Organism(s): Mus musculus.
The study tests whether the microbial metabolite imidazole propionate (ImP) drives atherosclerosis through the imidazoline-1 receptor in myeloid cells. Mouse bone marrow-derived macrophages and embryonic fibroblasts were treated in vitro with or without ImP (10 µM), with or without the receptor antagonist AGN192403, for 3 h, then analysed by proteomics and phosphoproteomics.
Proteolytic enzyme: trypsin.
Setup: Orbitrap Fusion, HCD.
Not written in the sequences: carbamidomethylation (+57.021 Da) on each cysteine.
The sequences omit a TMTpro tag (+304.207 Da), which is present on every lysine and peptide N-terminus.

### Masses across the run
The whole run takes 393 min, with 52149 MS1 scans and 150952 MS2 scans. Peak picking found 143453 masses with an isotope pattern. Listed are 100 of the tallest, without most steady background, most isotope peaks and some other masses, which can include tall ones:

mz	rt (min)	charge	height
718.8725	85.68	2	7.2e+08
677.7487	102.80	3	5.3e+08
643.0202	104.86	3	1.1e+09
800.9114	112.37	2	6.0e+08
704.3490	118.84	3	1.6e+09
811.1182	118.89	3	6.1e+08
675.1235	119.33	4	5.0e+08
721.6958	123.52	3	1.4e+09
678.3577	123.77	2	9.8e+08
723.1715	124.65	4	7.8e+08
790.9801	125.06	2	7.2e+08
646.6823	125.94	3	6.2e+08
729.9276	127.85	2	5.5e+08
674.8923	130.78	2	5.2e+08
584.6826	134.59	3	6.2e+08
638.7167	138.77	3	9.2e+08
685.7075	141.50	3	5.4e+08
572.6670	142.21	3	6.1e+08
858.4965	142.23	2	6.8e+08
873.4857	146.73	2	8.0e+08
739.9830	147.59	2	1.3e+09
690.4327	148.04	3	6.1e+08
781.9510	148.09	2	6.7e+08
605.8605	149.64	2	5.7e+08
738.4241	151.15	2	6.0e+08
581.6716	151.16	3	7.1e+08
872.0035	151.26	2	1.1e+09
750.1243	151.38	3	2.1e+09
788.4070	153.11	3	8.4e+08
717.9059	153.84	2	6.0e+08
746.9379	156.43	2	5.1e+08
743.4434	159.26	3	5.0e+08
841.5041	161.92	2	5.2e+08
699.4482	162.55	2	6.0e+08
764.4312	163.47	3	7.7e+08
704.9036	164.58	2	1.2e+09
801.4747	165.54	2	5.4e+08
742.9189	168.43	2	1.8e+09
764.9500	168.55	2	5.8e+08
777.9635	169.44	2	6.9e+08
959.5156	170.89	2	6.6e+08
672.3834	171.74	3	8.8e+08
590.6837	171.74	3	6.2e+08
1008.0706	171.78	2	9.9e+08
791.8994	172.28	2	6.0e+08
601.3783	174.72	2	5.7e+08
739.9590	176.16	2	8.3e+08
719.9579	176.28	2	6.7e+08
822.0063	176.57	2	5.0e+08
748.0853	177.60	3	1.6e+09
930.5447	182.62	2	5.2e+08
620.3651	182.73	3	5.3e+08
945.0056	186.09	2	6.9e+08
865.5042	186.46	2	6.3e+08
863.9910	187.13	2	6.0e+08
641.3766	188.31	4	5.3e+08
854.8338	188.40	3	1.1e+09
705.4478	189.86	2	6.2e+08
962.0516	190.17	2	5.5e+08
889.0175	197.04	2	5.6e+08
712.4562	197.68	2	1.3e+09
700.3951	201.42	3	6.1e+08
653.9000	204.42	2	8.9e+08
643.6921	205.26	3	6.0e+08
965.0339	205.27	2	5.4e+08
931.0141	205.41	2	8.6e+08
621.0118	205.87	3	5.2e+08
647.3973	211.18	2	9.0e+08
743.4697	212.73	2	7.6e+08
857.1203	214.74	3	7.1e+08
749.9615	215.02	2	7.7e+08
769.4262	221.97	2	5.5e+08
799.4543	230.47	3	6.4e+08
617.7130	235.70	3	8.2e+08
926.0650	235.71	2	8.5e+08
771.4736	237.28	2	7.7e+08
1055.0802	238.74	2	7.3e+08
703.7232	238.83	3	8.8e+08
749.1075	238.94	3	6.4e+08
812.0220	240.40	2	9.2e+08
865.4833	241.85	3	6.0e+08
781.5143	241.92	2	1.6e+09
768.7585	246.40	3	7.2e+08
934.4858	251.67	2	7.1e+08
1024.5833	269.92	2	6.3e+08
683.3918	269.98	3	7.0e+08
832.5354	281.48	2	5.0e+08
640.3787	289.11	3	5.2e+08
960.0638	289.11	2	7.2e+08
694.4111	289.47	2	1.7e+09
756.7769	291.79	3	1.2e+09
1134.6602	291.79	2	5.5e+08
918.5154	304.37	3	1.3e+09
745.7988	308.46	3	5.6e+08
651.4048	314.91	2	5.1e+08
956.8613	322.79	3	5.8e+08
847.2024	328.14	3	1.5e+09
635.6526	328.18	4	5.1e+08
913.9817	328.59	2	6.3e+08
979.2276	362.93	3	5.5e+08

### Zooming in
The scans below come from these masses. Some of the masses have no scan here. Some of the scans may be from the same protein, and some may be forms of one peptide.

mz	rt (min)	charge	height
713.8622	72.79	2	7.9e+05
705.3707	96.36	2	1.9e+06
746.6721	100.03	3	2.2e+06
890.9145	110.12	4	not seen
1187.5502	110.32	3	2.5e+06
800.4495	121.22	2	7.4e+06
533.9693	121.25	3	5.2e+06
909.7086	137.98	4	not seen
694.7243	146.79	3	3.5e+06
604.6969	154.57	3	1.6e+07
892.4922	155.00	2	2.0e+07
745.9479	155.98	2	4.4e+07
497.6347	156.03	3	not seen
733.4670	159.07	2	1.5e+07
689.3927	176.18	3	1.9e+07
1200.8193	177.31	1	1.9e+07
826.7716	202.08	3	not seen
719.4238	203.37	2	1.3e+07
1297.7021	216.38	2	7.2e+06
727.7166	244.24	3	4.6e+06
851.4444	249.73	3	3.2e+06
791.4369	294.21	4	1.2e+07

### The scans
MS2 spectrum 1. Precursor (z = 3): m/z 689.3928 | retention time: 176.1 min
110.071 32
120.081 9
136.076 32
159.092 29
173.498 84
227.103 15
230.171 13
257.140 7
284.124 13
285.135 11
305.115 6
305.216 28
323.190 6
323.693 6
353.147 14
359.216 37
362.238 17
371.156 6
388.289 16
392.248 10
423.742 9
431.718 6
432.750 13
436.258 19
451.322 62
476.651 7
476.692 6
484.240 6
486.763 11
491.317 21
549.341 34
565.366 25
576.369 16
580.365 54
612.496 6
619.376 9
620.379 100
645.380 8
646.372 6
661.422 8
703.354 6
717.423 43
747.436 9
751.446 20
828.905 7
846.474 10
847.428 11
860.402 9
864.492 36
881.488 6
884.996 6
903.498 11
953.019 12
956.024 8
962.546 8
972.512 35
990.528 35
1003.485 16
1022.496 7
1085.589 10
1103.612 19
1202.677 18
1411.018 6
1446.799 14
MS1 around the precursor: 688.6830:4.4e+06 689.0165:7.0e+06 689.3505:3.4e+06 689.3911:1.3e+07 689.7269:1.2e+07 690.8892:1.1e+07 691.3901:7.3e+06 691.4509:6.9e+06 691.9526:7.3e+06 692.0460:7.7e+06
Candidates, best first:
  MIAPEGSLVFHEK (confidence 99%)
Protein: Phosphatidylinositol transfer protein beta isoform (Pitpnb, P53811)
Peak annotations: imm(H) 110.07; imm(F) 120.08; internal PE 227.10; internal FH-CO 257.14; internal PEG 284.12; internal FH 285.14; intact tag 305.22; y3 2+ 359.22; internal PEGS 371.16; y4-H2O 2+ 423.74; y4 2+ 432.75; b1 436.26; y1 451.32; internal PEGSL 484.24; b2 549.34; y2 580.37; b3 620.38; b5 846.47; y4 864.49; b6 903.50; b7-H2O 972.51; b7 990.53; b8 1103.61; b9 1202.68; y10 1446.80

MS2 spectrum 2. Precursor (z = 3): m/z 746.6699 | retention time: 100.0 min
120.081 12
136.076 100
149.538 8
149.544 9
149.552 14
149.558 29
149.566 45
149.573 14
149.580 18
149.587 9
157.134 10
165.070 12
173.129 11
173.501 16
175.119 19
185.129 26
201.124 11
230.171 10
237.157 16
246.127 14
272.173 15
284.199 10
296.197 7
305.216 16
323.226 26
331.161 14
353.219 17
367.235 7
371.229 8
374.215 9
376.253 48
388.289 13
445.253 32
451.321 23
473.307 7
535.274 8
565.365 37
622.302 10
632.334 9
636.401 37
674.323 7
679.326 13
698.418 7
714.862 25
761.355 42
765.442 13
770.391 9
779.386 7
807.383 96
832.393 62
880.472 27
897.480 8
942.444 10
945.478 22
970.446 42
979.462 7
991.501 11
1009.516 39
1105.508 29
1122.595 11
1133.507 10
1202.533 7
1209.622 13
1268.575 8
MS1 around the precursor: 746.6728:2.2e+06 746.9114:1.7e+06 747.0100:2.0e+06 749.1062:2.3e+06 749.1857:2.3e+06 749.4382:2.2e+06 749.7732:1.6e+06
Candidates, best first:
  DDSGQYYCIASNDAGAAR (confidence 90%)
Protein: Junctional adhesion molecule C (Jam3, Q9D8B7)
Peak annotations: imm(Y) 136.08; y1 175.12; intact tag 305.22; y4 374.22; y5 445.25; b2 535.27; b3 622.30; y7 674.32; b4 679.33; y8 761.36; a5 779.39; b5 807.38; y9 832.39; y10 945.48; b6 970.45; y11 1105.51; b7 1133.51; y12 1268.58

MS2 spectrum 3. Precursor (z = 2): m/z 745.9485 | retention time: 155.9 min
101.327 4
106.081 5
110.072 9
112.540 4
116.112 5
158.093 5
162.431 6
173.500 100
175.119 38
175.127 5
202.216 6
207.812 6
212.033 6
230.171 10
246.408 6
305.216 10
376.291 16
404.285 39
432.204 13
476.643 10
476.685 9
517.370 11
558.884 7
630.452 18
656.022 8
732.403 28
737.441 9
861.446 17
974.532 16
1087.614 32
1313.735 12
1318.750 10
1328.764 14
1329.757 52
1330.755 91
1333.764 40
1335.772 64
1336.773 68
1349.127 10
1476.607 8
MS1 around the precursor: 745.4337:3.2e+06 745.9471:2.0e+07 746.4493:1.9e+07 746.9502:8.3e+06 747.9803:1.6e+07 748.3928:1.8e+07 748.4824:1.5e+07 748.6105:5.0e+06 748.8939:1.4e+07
Candidates, best first:
  VLIEGSINSVR (confidence 99%)
Protein: Actin-related protein 2/3 complex subunit 4 (Arpc4, P59999)
Peak annotations: y1-NH3 158.09; y1 175.12; intact tag 305.22; a1 376.29; b1 404.29; b2 517.37; b3 630.45; y7 732.40; precursor-NH3 2+ 737.44; y8 861.45; y9 974.53; y10 1087.61

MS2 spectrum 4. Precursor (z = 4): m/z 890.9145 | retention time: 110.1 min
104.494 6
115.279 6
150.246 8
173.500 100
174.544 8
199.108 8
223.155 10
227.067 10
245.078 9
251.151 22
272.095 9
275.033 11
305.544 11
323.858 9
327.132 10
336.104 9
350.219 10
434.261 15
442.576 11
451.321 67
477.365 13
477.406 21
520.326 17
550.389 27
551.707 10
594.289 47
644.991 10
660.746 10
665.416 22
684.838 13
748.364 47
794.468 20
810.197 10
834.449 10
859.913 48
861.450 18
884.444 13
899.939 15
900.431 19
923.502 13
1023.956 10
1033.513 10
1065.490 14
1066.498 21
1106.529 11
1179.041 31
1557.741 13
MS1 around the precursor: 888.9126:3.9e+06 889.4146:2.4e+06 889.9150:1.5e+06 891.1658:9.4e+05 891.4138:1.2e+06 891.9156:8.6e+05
Candidates, best first:
  ECPGIQDTPESEDSTLEADDEKSEDR (confidence 90%)
Protein: WD repeat-containing protein 3 (Wdr3, Q8BHB4)
Peak annotations: b1 434.26; b2 594.29; y9 2+ 684.84; b4 748.36; b5 861.45; y13 2+ 899.94; y16 2+ 1065.49

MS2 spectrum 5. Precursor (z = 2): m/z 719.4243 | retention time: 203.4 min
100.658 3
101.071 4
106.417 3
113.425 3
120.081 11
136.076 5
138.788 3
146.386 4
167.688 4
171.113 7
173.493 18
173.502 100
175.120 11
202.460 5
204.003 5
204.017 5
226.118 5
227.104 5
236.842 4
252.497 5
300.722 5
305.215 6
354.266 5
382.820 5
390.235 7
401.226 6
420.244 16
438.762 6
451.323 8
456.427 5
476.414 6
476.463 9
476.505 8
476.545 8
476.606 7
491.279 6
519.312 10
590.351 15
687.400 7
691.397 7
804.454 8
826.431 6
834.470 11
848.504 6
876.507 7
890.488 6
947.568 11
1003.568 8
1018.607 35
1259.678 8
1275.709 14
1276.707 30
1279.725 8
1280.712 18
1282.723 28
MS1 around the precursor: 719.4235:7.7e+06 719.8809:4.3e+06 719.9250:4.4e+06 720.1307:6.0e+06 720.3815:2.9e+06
Candidates, best first:
  DAVTQALFLR (confidence 99%)
Protein: WD repeat-containing protein 3 (Wdr3, Q8BHB4)
Peak annotations: imm(Q) 101.07; imm(F) 120.08; y1 175.12; intact tag 305.22; b1 420.24; b2 491.28; b3 590.35; b4 691.40; y7 848.50; b6 890.49; y8 947.57; b7 1003.57; y9 1018.61

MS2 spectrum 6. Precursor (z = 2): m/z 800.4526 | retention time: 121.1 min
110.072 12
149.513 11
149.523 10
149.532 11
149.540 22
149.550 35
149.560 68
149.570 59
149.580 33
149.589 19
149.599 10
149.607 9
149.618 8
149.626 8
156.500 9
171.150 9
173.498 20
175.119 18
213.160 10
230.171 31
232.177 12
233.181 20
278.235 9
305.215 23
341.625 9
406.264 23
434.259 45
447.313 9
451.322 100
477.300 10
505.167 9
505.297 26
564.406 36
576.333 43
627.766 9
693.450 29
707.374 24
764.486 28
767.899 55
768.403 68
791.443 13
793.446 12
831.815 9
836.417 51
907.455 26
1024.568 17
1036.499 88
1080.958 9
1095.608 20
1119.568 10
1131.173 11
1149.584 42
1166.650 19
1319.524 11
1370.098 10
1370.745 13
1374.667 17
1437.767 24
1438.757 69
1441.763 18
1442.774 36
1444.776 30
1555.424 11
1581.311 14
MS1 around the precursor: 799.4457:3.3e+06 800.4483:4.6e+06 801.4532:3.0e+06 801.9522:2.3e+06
Candidates, best first:
  EAAMEAEIK (confidence 99%)
Protein: Transcription elongation regulator 1 (Tcerg1, Q8CGF7)
Peak annotations: intact tag 305.22; a1 406.26; b1 434.26; y1 451.32; a2 477.30; b2 505.30; y2 564.41; b3 576.33; y3 693.45; b4 707.37; y4 764.49; precursor-H2O 2+ 791.44; b5 836.42; b6 907.46; y6 1024.57; b7 1036.50; y7 1095.61; b8 1149.58; y8 1166.65

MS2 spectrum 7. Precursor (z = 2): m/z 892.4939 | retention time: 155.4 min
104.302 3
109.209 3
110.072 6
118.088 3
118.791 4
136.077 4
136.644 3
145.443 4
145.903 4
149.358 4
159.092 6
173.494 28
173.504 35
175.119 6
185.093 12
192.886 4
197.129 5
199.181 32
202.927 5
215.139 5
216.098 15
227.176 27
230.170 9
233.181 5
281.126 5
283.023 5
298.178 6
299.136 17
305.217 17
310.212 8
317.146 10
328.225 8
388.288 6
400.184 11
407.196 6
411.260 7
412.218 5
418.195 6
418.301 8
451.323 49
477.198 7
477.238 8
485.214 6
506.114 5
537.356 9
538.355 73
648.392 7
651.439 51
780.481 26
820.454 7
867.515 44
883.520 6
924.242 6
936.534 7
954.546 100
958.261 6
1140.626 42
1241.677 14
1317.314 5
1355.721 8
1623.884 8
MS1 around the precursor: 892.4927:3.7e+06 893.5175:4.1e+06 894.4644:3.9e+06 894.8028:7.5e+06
Candidates, best first: unidentified

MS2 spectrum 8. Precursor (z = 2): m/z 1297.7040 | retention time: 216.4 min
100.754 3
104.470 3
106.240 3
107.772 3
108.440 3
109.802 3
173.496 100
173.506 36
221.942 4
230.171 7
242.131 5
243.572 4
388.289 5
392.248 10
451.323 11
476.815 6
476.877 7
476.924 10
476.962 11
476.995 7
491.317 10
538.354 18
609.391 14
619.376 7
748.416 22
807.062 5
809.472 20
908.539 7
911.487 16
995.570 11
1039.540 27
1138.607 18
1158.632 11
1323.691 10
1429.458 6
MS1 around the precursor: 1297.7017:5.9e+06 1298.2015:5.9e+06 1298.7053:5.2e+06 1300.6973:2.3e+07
Candidates, best first:
  SVQEYQVGQLYSVAEASK (confidence 99%)
Protein: Phosphatidylinositol transfer protein beta isoform (Pitpnb, P53811)
Peak annotations: b1 392.25; y1 451.32; b2 491.32; y2 538.35; y3 609.39; b3 619.38; b4 748.42; y5 809.47; y6 908.54; b5 911.49; y7 995.57; b6 1039.54; b7 1138.61; y8 1158.63; b9 1323.69

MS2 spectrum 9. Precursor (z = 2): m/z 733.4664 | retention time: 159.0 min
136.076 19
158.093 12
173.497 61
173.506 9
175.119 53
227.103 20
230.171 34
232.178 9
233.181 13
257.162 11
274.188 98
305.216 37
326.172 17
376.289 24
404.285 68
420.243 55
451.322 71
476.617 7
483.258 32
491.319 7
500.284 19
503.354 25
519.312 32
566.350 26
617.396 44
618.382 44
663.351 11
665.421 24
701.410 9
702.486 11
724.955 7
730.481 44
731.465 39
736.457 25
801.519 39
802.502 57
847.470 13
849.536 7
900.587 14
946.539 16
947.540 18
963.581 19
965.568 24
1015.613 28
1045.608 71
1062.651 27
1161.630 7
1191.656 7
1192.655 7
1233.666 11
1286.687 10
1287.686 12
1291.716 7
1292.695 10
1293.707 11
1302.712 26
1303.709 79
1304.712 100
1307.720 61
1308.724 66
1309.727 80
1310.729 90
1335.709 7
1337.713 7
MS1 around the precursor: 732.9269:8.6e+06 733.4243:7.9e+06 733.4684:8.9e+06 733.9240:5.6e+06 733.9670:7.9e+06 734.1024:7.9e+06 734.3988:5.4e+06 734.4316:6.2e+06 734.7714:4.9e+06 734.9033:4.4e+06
Candidates, best first:
  VVNLAVDK (confidence 99%)
Protein: WD repeat-containing protein 3 (Wdr3, Q8BHB4)
Peak annotations: intact tag 305.22; a1 376.29; b1 404.29; y1 451.32; b2 503.35; y2 566.35; b3 617.40; y3 665.42; a4 702.49; precursor-NH3 2+ 724.96; b4 730.48; y4 736.46; b5 801.52; y5 849.54; b6 900.59; y6 963.58; b7 1015.61; y7 1062.65
Probable second peptide in the scan: DVVLAYPEVR (2+, m/z 732.92): y1 175.12; y2 274.19; y4 500.28; b2 519.31; b3 618.38; y5 663.35; b4 731.47; b5 802.50; y7 847.47; y8 946.54; b6 965.57; y9 1045.61; b8 1191.66

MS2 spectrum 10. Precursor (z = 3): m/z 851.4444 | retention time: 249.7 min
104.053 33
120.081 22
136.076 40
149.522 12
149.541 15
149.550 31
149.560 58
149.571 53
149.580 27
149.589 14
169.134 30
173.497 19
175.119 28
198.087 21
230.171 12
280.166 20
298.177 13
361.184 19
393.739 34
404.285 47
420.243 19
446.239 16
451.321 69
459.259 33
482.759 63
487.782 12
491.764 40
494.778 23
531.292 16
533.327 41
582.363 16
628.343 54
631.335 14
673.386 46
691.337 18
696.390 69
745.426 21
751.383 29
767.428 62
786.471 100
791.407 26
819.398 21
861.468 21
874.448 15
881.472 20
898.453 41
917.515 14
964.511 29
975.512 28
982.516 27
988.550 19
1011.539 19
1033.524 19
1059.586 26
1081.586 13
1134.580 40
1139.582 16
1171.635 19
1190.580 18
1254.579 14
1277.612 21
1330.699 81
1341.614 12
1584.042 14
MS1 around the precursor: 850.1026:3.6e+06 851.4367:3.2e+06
Candidates, best first:
  VPDGIMAAYPVTTLQSSASPSR (confidence 90%)
Protein: Hormone-sensitive lipase (Lipe, P54310)
Peak annotations: imm(M) 104.05; imm(Y) 136.08; y1 175.12; internal PVT-H2O 280.17; internal PVT 298.18; b1 404.29; y4 446.24; b4 673.39; y7 691.34; b5 786.47; y8 819.40; b6 917.52; b7 988.55; y10 1033.52; b8 1059.59; y11 1134.58; y13 1330.70

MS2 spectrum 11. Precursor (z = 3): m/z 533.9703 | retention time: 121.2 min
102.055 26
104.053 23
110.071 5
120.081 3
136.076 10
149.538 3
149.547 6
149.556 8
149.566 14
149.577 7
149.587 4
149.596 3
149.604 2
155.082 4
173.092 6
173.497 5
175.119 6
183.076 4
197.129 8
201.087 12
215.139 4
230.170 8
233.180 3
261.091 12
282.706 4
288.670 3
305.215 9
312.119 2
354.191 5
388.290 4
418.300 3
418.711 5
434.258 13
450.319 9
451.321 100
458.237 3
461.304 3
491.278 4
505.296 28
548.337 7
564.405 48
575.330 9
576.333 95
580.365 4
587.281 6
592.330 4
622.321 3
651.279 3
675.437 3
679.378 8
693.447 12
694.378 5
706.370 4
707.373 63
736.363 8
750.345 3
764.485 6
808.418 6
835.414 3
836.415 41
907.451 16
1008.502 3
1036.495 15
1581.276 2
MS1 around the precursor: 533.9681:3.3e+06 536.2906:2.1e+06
Same neutral mass as scan 6, in a different charge state and at about the same time. The peaks in common include that scan's b4, b5, b6, b7, y1, y2, y3 and y4.
Candidates, best first:
  EAAMEAEIK (confidence 99%)
Protein: Transcription elongation regulator 1 (Tcerg1, Q8CGF7)
Peak annotations: imm(E) 102.06; imm(M) 104.05; internal EA-CO 173.09; internal EA-H2O 183.08; internal EA 201.09; internal ME 261.09; y2 2+ 282.71; intact tag 305.22; b1 434.26; y1 451.32; b2 505.30; a3 548.34; y2 564.41; b3 576.33; y3-H2O 675.44; a4 679.38; y3 693.45; b4 707.37; y4 764.49; a5 808.42; b5 836.42; b6 907.45; a7 1008.50; b7 1036.50

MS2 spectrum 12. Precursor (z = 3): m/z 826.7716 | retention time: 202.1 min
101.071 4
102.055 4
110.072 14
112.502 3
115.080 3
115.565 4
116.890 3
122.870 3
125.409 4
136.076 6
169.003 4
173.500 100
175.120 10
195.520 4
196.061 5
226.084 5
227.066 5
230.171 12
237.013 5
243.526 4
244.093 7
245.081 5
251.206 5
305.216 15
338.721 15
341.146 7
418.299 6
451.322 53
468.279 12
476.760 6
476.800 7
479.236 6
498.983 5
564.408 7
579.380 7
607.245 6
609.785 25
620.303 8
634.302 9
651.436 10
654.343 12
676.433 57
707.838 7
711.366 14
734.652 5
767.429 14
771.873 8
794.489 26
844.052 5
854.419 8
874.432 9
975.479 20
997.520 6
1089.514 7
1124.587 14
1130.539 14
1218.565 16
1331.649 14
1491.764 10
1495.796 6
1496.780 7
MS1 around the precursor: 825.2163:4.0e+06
Candidates, best first:
  YQDYTNELQETLPQK (confidence 99%)
Protein: Serine/threonine-protein kinase TBK1 (Tbk1, Q9WUN2)
Peak annotations: imm(Q) 101.07; imm(E) 102.06; imm(Y) 136.08; intact tag 305.22; y3 2+ 338.72; y1 451.32; b1 468.28; y2 579.38; y3 676.43; b3 711.37; b4 874.43; b5 975.48; b6 1089.51; b7 1218.57; b8 1331.65
Probable second peptide in the scan: YADLTEDQLPSCESLK (3+, m/z 826.43): y2 564.41; y3 651.44; b3 654.34; b4 767.43; b6 997.52

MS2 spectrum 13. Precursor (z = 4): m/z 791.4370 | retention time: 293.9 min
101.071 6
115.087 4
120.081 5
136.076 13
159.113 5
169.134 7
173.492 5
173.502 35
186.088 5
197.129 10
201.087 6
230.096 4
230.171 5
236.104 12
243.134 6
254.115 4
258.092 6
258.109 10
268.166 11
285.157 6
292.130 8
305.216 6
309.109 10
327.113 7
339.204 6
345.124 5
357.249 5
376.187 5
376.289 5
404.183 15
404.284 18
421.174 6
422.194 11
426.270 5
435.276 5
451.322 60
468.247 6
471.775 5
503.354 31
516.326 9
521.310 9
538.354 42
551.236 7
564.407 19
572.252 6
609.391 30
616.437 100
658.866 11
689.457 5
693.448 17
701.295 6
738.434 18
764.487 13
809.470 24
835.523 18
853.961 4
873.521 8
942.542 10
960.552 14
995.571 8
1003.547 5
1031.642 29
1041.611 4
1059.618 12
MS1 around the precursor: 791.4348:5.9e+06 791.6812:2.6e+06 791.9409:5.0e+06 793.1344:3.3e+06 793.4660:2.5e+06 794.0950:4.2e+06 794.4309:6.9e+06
Against scan 8, this peptide measures about 568.33 Da heavier. The peaks in common include scan 8's y1, y2, y3, y5 and y7. Shifted by that mass: that scan's b1 to 960.55 (b6 here), b2 to 1059.62 (b7 here).
Candidates, best first:
  VVLPCSVQEYQVGQLYSVAEASK (confidence 90%)
Protein: Phosphatidylinositol transfer protein beta isoform (Pitpnb, P53811)
Peak annotations: imm(Q) 101.07; imm(Y) 136.08; internal GQ 186.09; internal AE 201.09; internal PC-CO 230.10; internal PC 258.09; internal QE 258.11; internal QVG 285.16; internal YQ 292.13; intact tag 305.22; internal PCS-H2O 327.11; internal PCS 345.12; a1 376.29; b1 404.28; internal QEY 421.17; y1 451.32; b2 503.35; y2 538.35; internal PCSVQ 572.25; y3 609.39; b3 616.44; internal PCSVQE 701.30; y4 738.43; y5 809.47; b5 873.52; b6-H2O 942.54; b6 960.55; y7 995.57; b7-H2O 1041.61; b7 1059.62

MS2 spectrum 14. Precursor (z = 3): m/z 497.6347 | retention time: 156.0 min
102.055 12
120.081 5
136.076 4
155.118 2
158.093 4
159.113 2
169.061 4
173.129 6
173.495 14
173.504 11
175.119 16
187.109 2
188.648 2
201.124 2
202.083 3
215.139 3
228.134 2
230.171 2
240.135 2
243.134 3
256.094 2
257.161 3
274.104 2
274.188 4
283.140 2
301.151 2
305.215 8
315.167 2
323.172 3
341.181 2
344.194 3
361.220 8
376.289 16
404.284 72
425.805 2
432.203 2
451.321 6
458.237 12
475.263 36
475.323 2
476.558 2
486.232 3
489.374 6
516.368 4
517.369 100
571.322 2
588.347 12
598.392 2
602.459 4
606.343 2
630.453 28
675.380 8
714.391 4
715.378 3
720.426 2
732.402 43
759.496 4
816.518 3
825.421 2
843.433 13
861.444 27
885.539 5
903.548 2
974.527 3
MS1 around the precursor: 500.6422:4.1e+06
Same neutral mass as scan 3, at another charge and at about the same time. Recurring here: that scan's b1, b2, b3, y1, y7, y8 and y9.
Candidates, best first:
  VLIEGSINSVR (confidence 99%)
Protein: Actin-related protein 2/3 complex subunit 4 (Arpc4, P59999)
Peak annotations: imm(E) 102.06; y1-NH3 158.09; internal SV-CO 159.11; internal SI-CO 173.13; y1 175.12; internal SV 187.11; internal SI 201.12; internal NS 202.08; internal IE-CO 215.14; internal IN 228.13; internal IE 243.13; internal EGS-H2O 256.09; y2-NH3 257.16; internal EGS 274.10; y2 274.19; internal NSV-H2O 283.14; internal NSV 301.15; intact tag 305.22; internal SIN 315.17; y3-NH3 344.19; y3 361.22; a1 376.29; b1 404.28; y4-NH3 458.24; y4 475.26; a2 489.37; b2 517.37; y5-NH3 571.32; y5 588.35; a3 602.46; b3 630.45; y6 675.38; y7-H2O 714.39; y7-NH3 715.38; y7 732.40; b4 759.50; b5 816.52; y8-H2O 843.43; y8 861.44; b6-H2O 885.54; b6 903.55; y9 974.53

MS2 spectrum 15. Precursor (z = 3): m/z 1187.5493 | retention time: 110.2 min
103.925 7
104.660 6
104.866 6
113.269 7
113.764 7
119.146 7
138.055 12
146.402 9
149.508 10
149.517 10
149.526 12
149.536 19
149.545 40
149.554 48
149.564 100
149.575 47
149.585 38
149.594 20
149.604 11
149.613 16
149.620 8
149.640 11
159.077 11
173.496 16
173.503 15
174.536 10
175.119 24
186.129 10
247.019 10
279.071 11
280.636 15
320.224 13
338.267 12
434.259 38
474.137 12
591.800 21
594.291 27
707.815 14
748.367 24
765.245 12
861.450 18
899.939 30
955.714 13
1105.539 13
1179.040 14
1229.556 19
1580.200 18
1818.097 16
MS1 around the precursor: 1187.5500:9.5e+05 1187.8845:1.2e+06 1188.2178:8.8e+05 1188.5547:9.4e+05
The same neutral mass as scan 4, in a different charge state and at about the same time. Shared peaks include that scan's b1, b2, b4, b5 and y13 2+.
Candidates, best first:
  ECPGIQDTPESEDSTLEADDEKSEDR (confidence 90%)
Protein: WD repeat-containing protein 3 (Wdr3, Q8BHB4)
Peak annotations: y1 175.12; b1 434.26; y7 2+ 591.80; b2 594.29; b4 748.37; b5 861.45; y13 2+ 899.94

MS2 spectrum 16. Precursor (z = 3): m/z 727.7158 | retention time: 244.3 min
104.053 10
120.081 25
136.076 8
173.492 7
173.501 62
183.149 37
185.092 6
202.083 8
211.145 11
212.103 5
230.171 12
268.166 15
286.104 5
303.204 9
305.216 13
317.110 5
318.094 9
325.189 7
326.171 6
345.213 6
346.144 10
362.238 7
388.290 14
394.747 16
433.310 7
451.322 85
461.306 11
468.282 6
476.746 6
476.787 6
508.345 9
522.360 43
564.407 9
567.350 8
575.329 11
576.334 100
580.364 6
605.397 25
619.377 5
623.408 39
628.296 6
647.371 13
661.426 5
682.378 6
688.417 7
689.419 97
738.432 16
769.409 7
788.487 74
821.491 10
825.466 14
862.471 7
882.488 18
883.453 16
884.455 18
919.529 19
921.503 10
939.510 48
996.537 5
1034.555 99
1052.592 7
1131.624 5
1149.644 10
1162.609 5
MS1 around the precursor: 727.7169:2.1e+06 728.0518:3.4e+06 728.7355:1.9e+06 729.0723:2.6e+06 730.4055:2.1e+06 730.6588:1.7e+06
Candidates, best first:
  YVDSNLCCFIPGK (confidence 99%)
Protein: F-box only protein 28 (Fbxo28, Q8BIG4)
Peak annotations: imm(F) 120.08; imm(Y) 136.08; y3 2+ 303.20; intact tag 305.22; y1-H2O 433.31; y1 451.32; b1 468.28; y2 508.35; b2 567.35; y3 605.40; b3 682.38; b4 769.41; b5 883.45; b5 M+1 884.46; b6 996.54
Probable second peptide in the scan: GVDIVMDPLGGSDTAK (3+, m/z 728.40): b2 461.31; y2 522.36; b3 576.33; y3 623.41; b4 689.42; y4 738.43; b5 788.49; y5 825.47; y6 882.49; b6 919.53; y7 939.51; b7 1034.56; y8 1052.59; y9 1149.64

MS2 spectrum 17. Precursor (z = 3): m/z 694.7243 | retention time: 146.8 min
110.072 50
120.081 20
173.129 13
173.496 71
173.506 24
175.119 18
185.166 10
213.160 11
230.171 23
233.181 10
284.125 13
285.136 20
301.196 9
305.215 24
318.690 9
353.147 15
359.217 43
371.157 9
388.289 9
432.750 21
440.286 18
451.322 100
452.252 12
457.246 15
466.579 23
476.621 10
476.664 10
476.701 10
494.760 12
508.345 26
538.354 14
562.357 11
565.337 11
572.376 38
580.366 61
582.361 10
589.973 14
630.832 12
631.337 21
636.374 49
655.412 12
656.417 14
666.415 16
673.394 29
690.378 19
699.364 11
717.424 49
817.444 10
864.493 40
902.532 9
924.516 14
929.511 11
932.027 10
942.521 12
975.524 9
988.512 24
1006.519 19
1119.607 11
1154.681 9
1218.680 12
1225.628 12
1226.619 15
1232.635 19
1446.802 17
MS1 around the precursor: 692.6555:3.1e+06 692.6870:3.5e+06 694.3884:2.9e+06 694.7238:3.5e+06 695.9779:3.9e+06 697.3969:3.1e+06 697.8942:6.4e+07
Relative to scan 1, the neutral mass is about 15.99 Da heavier. Shared peaks include scan 1's y1, y2, y3 2+, y4, y4 2+ and y10. Moved by the same mass: scan 1's b1 to 452.25, b2 to 565.34, b3 to 636.37, b7 to 1006.52, b8 to 1119.61.
Candidates, best first:
  M(+15.99)IAPEGSLVFHEK (confidence 99%)
Protein: Phosphatidylinositol transfer protein beta isoform (Pitpnb, P53811)
Peak annotations: imm(H) 110.07; imm(F) 120.08; internal LV-CO 185.17; internal LV 213.16; internal PEG 284.13; internal FH 285.14; intact tag 305.22; y3 2+ 359.22; internal PEGS 371.16; y4 2+ 432.75; y1 451.32; b1 452.25; y2-H2O 562.36; b2 565.34; b3-CH4SO 572.38; y2 580.37; b3 636.37; precursor-CH4SO 3+ 673.39; y3 717.42; y4 864.49; b7-CH4SO 942.52; b7-H2O 988.51; b7 1006.52; b8 1119.61; b9-CH4SO 1154.68; b9 1218.68; y10 1446.80

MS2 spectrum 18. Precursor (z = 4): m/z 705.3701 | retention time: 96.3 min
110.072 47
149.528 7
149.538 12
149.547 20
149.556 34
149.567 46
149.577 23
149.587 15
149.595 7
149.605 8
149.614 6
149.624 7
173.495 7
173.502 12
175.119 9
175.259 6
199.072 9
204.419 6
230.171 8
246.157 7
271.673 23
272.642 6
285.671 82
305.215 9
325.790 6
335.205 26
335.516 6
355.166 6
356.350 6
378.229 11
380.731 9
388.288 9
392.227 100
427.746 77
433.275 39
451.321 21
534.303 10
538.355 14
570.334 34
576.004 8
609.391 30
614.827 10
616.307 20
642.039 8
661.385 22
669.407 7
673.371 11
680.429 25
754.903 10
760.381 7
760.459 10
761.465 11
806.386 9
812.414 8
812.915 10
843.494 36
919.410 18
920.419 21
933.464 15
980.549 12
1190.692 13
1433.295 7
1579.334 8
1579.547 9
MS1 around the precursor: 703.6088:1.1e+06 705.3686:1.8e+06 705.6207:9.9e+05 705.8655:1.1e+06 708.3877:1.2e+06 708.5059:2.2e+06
Candidates, best first:
  GAHVNAVNQN(+0.98)GCTPLHYAASK (confidence 90%)
Protein: 26S proteasome non-ATPase regulatory subunit 10 (Psmd10, Q9Z2X2)
Peak annotations: imm(H) 110.07; b3 2+ 285.67; intact tag 305.22; b4 2+ 335.21; b5 2+ 392.23; b6 2+ 427.75; b2 433.28; y1 451.32; b8 2+ 534.30; y2 538.36; b3 570.33; y3 609.39; b4 669.41; y4 680.43; y11 2+ 754.90; b13-NH3 2+ 806.39; y12 2+ 812.41; y12 2+ M+1 812.92; y5 843.49; y14 2+ 933.46; y6 980.55; y8 1190.69

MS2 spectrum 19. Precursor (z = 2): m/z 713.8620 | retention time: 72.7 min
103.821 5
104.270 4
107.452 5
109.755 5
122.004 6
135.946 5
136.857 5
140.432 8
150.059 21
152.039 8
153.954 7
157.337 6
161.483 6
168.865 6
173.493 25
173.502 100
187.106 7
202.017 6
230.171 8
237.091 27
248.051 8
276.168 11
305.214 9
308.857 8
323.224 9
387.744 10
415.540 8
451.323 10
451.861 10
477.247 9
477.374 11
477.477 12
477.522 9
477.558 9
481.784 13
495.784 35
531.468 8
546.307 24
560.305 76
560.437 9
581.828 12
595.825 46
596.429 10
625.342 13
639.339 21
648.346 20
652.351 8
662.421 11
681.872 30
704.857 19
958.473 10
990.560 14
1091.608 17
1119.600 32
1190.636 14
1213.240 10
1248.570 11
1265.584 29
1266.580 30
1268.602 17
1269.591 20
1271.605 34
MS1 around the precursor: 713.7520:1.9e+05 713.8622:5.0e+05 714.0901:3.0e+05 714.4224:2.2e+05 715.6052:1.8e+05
Candidates, best first:
  RLAESEEASM (confidence 90%)
Protein: 26S proteasome non-ATPase regulatory subunit 10 (Psmd10, Q9Z2X2)
Peak annotations: y1 150.06; y2 237.09; intact tag 305.21; b6 2+ 495.78; b7 2+ 560.31; b8 2+ 595.83; b9 2+ 639.34; precursor-H2O 2+ 704.86; b6 990.56; a7 1091.61; b7 1119.60; b8 1190.64

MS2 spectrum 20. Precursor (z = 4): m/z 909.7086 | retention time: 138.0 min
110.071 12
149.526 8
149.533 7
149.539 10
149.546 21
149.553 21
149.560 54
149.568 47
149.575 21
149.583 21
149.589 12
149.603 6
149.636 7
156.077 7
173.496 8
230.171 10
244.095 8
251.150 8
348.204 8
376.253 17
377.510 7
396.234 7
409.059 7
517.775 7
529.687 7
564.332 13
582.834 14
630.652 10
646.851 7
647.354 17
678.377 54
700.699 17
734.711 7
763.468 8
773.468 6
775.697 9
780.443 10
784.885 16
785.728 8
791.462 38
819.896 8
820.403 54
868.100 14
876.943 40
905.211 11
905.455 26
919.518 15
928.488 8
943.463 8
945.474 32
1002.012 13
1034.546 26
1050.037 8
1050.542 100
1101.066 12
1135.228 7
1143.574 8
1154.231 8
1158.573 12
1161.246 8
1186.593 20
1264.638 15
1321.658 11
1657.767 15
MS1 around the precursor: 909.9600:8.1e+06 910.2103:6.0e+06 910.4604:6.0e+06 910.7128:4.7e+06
Candidates, best first:
  ASTNIQDTEGNTPLHLACDEERVEEAK (confidence 99%)
Protein: 26S proteasome non-ATPase regulatory subunit 10 (Psmd10, Q9Z2X2)
Peak annotations: imm(H) 110.07; internal QD 244.10; internal LH 251.15; internal PLH 348.20; b1 376.25; b3 564.33; y7 2+ 582.83; y13 3+ 630.65; y8 2+ 647.35; b4 678.38; y15 3+ 700.70; a5 763.47; y4 780.44; y10 2+ 784.89; b5 791.46; y11 2+ 820.40; y20 3+ 868.10; y12 2+ 876.94; precursor-H2O 4+ 905.21; precursor-NH3 4+ 905.46; b6 919.52; y13 2+ 945.47; y14 2+ 1002.01; b7 1034.55; y15 2+ 1050.54; y16 2+ 1101.07; y18 2+ 1186.59; b9 1264.64; b10 1321.66

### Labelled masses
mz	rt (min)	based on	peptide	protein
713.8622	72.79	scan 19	RLAESEEASM	Psmd10
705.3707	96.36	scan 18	GAHVNAVNQN(+0.98)GCTPLHYAASK	Psmd10
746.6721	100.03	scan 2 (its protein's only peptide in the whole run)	DDSGQYYCIASNDAGAAR	Jam3 (rests on one peptide)
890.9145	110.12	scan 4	ECPGIQDTPESEDSTLEADDEKSEDR	Wdr3
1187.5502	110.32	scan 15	ECPGIQDTPESEDSTLEADDEKSEDR	Wdr3
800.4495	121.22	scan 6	EAAMEAEIK	Tcerg1
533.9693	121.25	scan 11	EAAMEAEIK	Tcerg1
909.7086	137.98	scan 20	ASTNIQDTEGNTPLHLACDEERVEEAK	Psmd10
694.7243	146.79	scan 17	M(+15.99)IAPEGSLVFHEK	Pitpnb
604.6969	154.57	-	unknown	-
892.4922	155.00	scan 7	unknown	-
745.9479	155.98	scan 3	VLIEGSINSVR	Arpc4
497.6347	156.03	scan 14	VLIEGSINSVR	Arpc4
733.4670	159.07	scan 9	VVNLAVDK	Wdr3
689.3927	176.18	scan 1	MIAPEGSLVFHEK	Pitpnb
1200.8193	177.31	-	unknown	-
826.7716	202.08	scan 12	YQDYTNELQETLPQK	Tbk1
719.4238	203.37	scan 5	DAVTQALFLR	Wdr3
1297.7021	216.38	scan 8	SVQEYQVGQLYSVAEASK	Pitpnb
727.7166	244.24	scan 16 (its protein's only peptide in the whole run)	YVDSNLCCFIPGK	Fbxo28 (rests on one peptide)
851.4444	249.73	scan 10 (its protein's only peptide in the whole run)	VPDGIMAAYPVTTLQSSASPSR	Lipe (rests on one peptide)
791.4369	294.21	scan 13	VVLPCSVQEYQVGQLYSVAEASK	Pitpnb

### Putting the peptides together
- Scans 1, 8, 13 and 17: 3 peptides of Phosphatidylinositol transfer protein beta isoform (Pitpnb, P53811). These scans cover residues 9-31 and 74-86 of its 271 residues.
- Scans 4, 5, 9 and 15: 3 peptides of WD repeat-containing protein 3 (Wdr3, Q8BHB4). These scans cover residues 150-159, 239-264 and 282-289 of its 942 residues.
- Scans 18, 19 and 20: 3 peptides of 26S proteasome non-ATPase regulatory subunit 10 (Psmd10, Q9Z2X2). These scans cover residues 96-116, 163-189 and 222-231 of its 231 residues.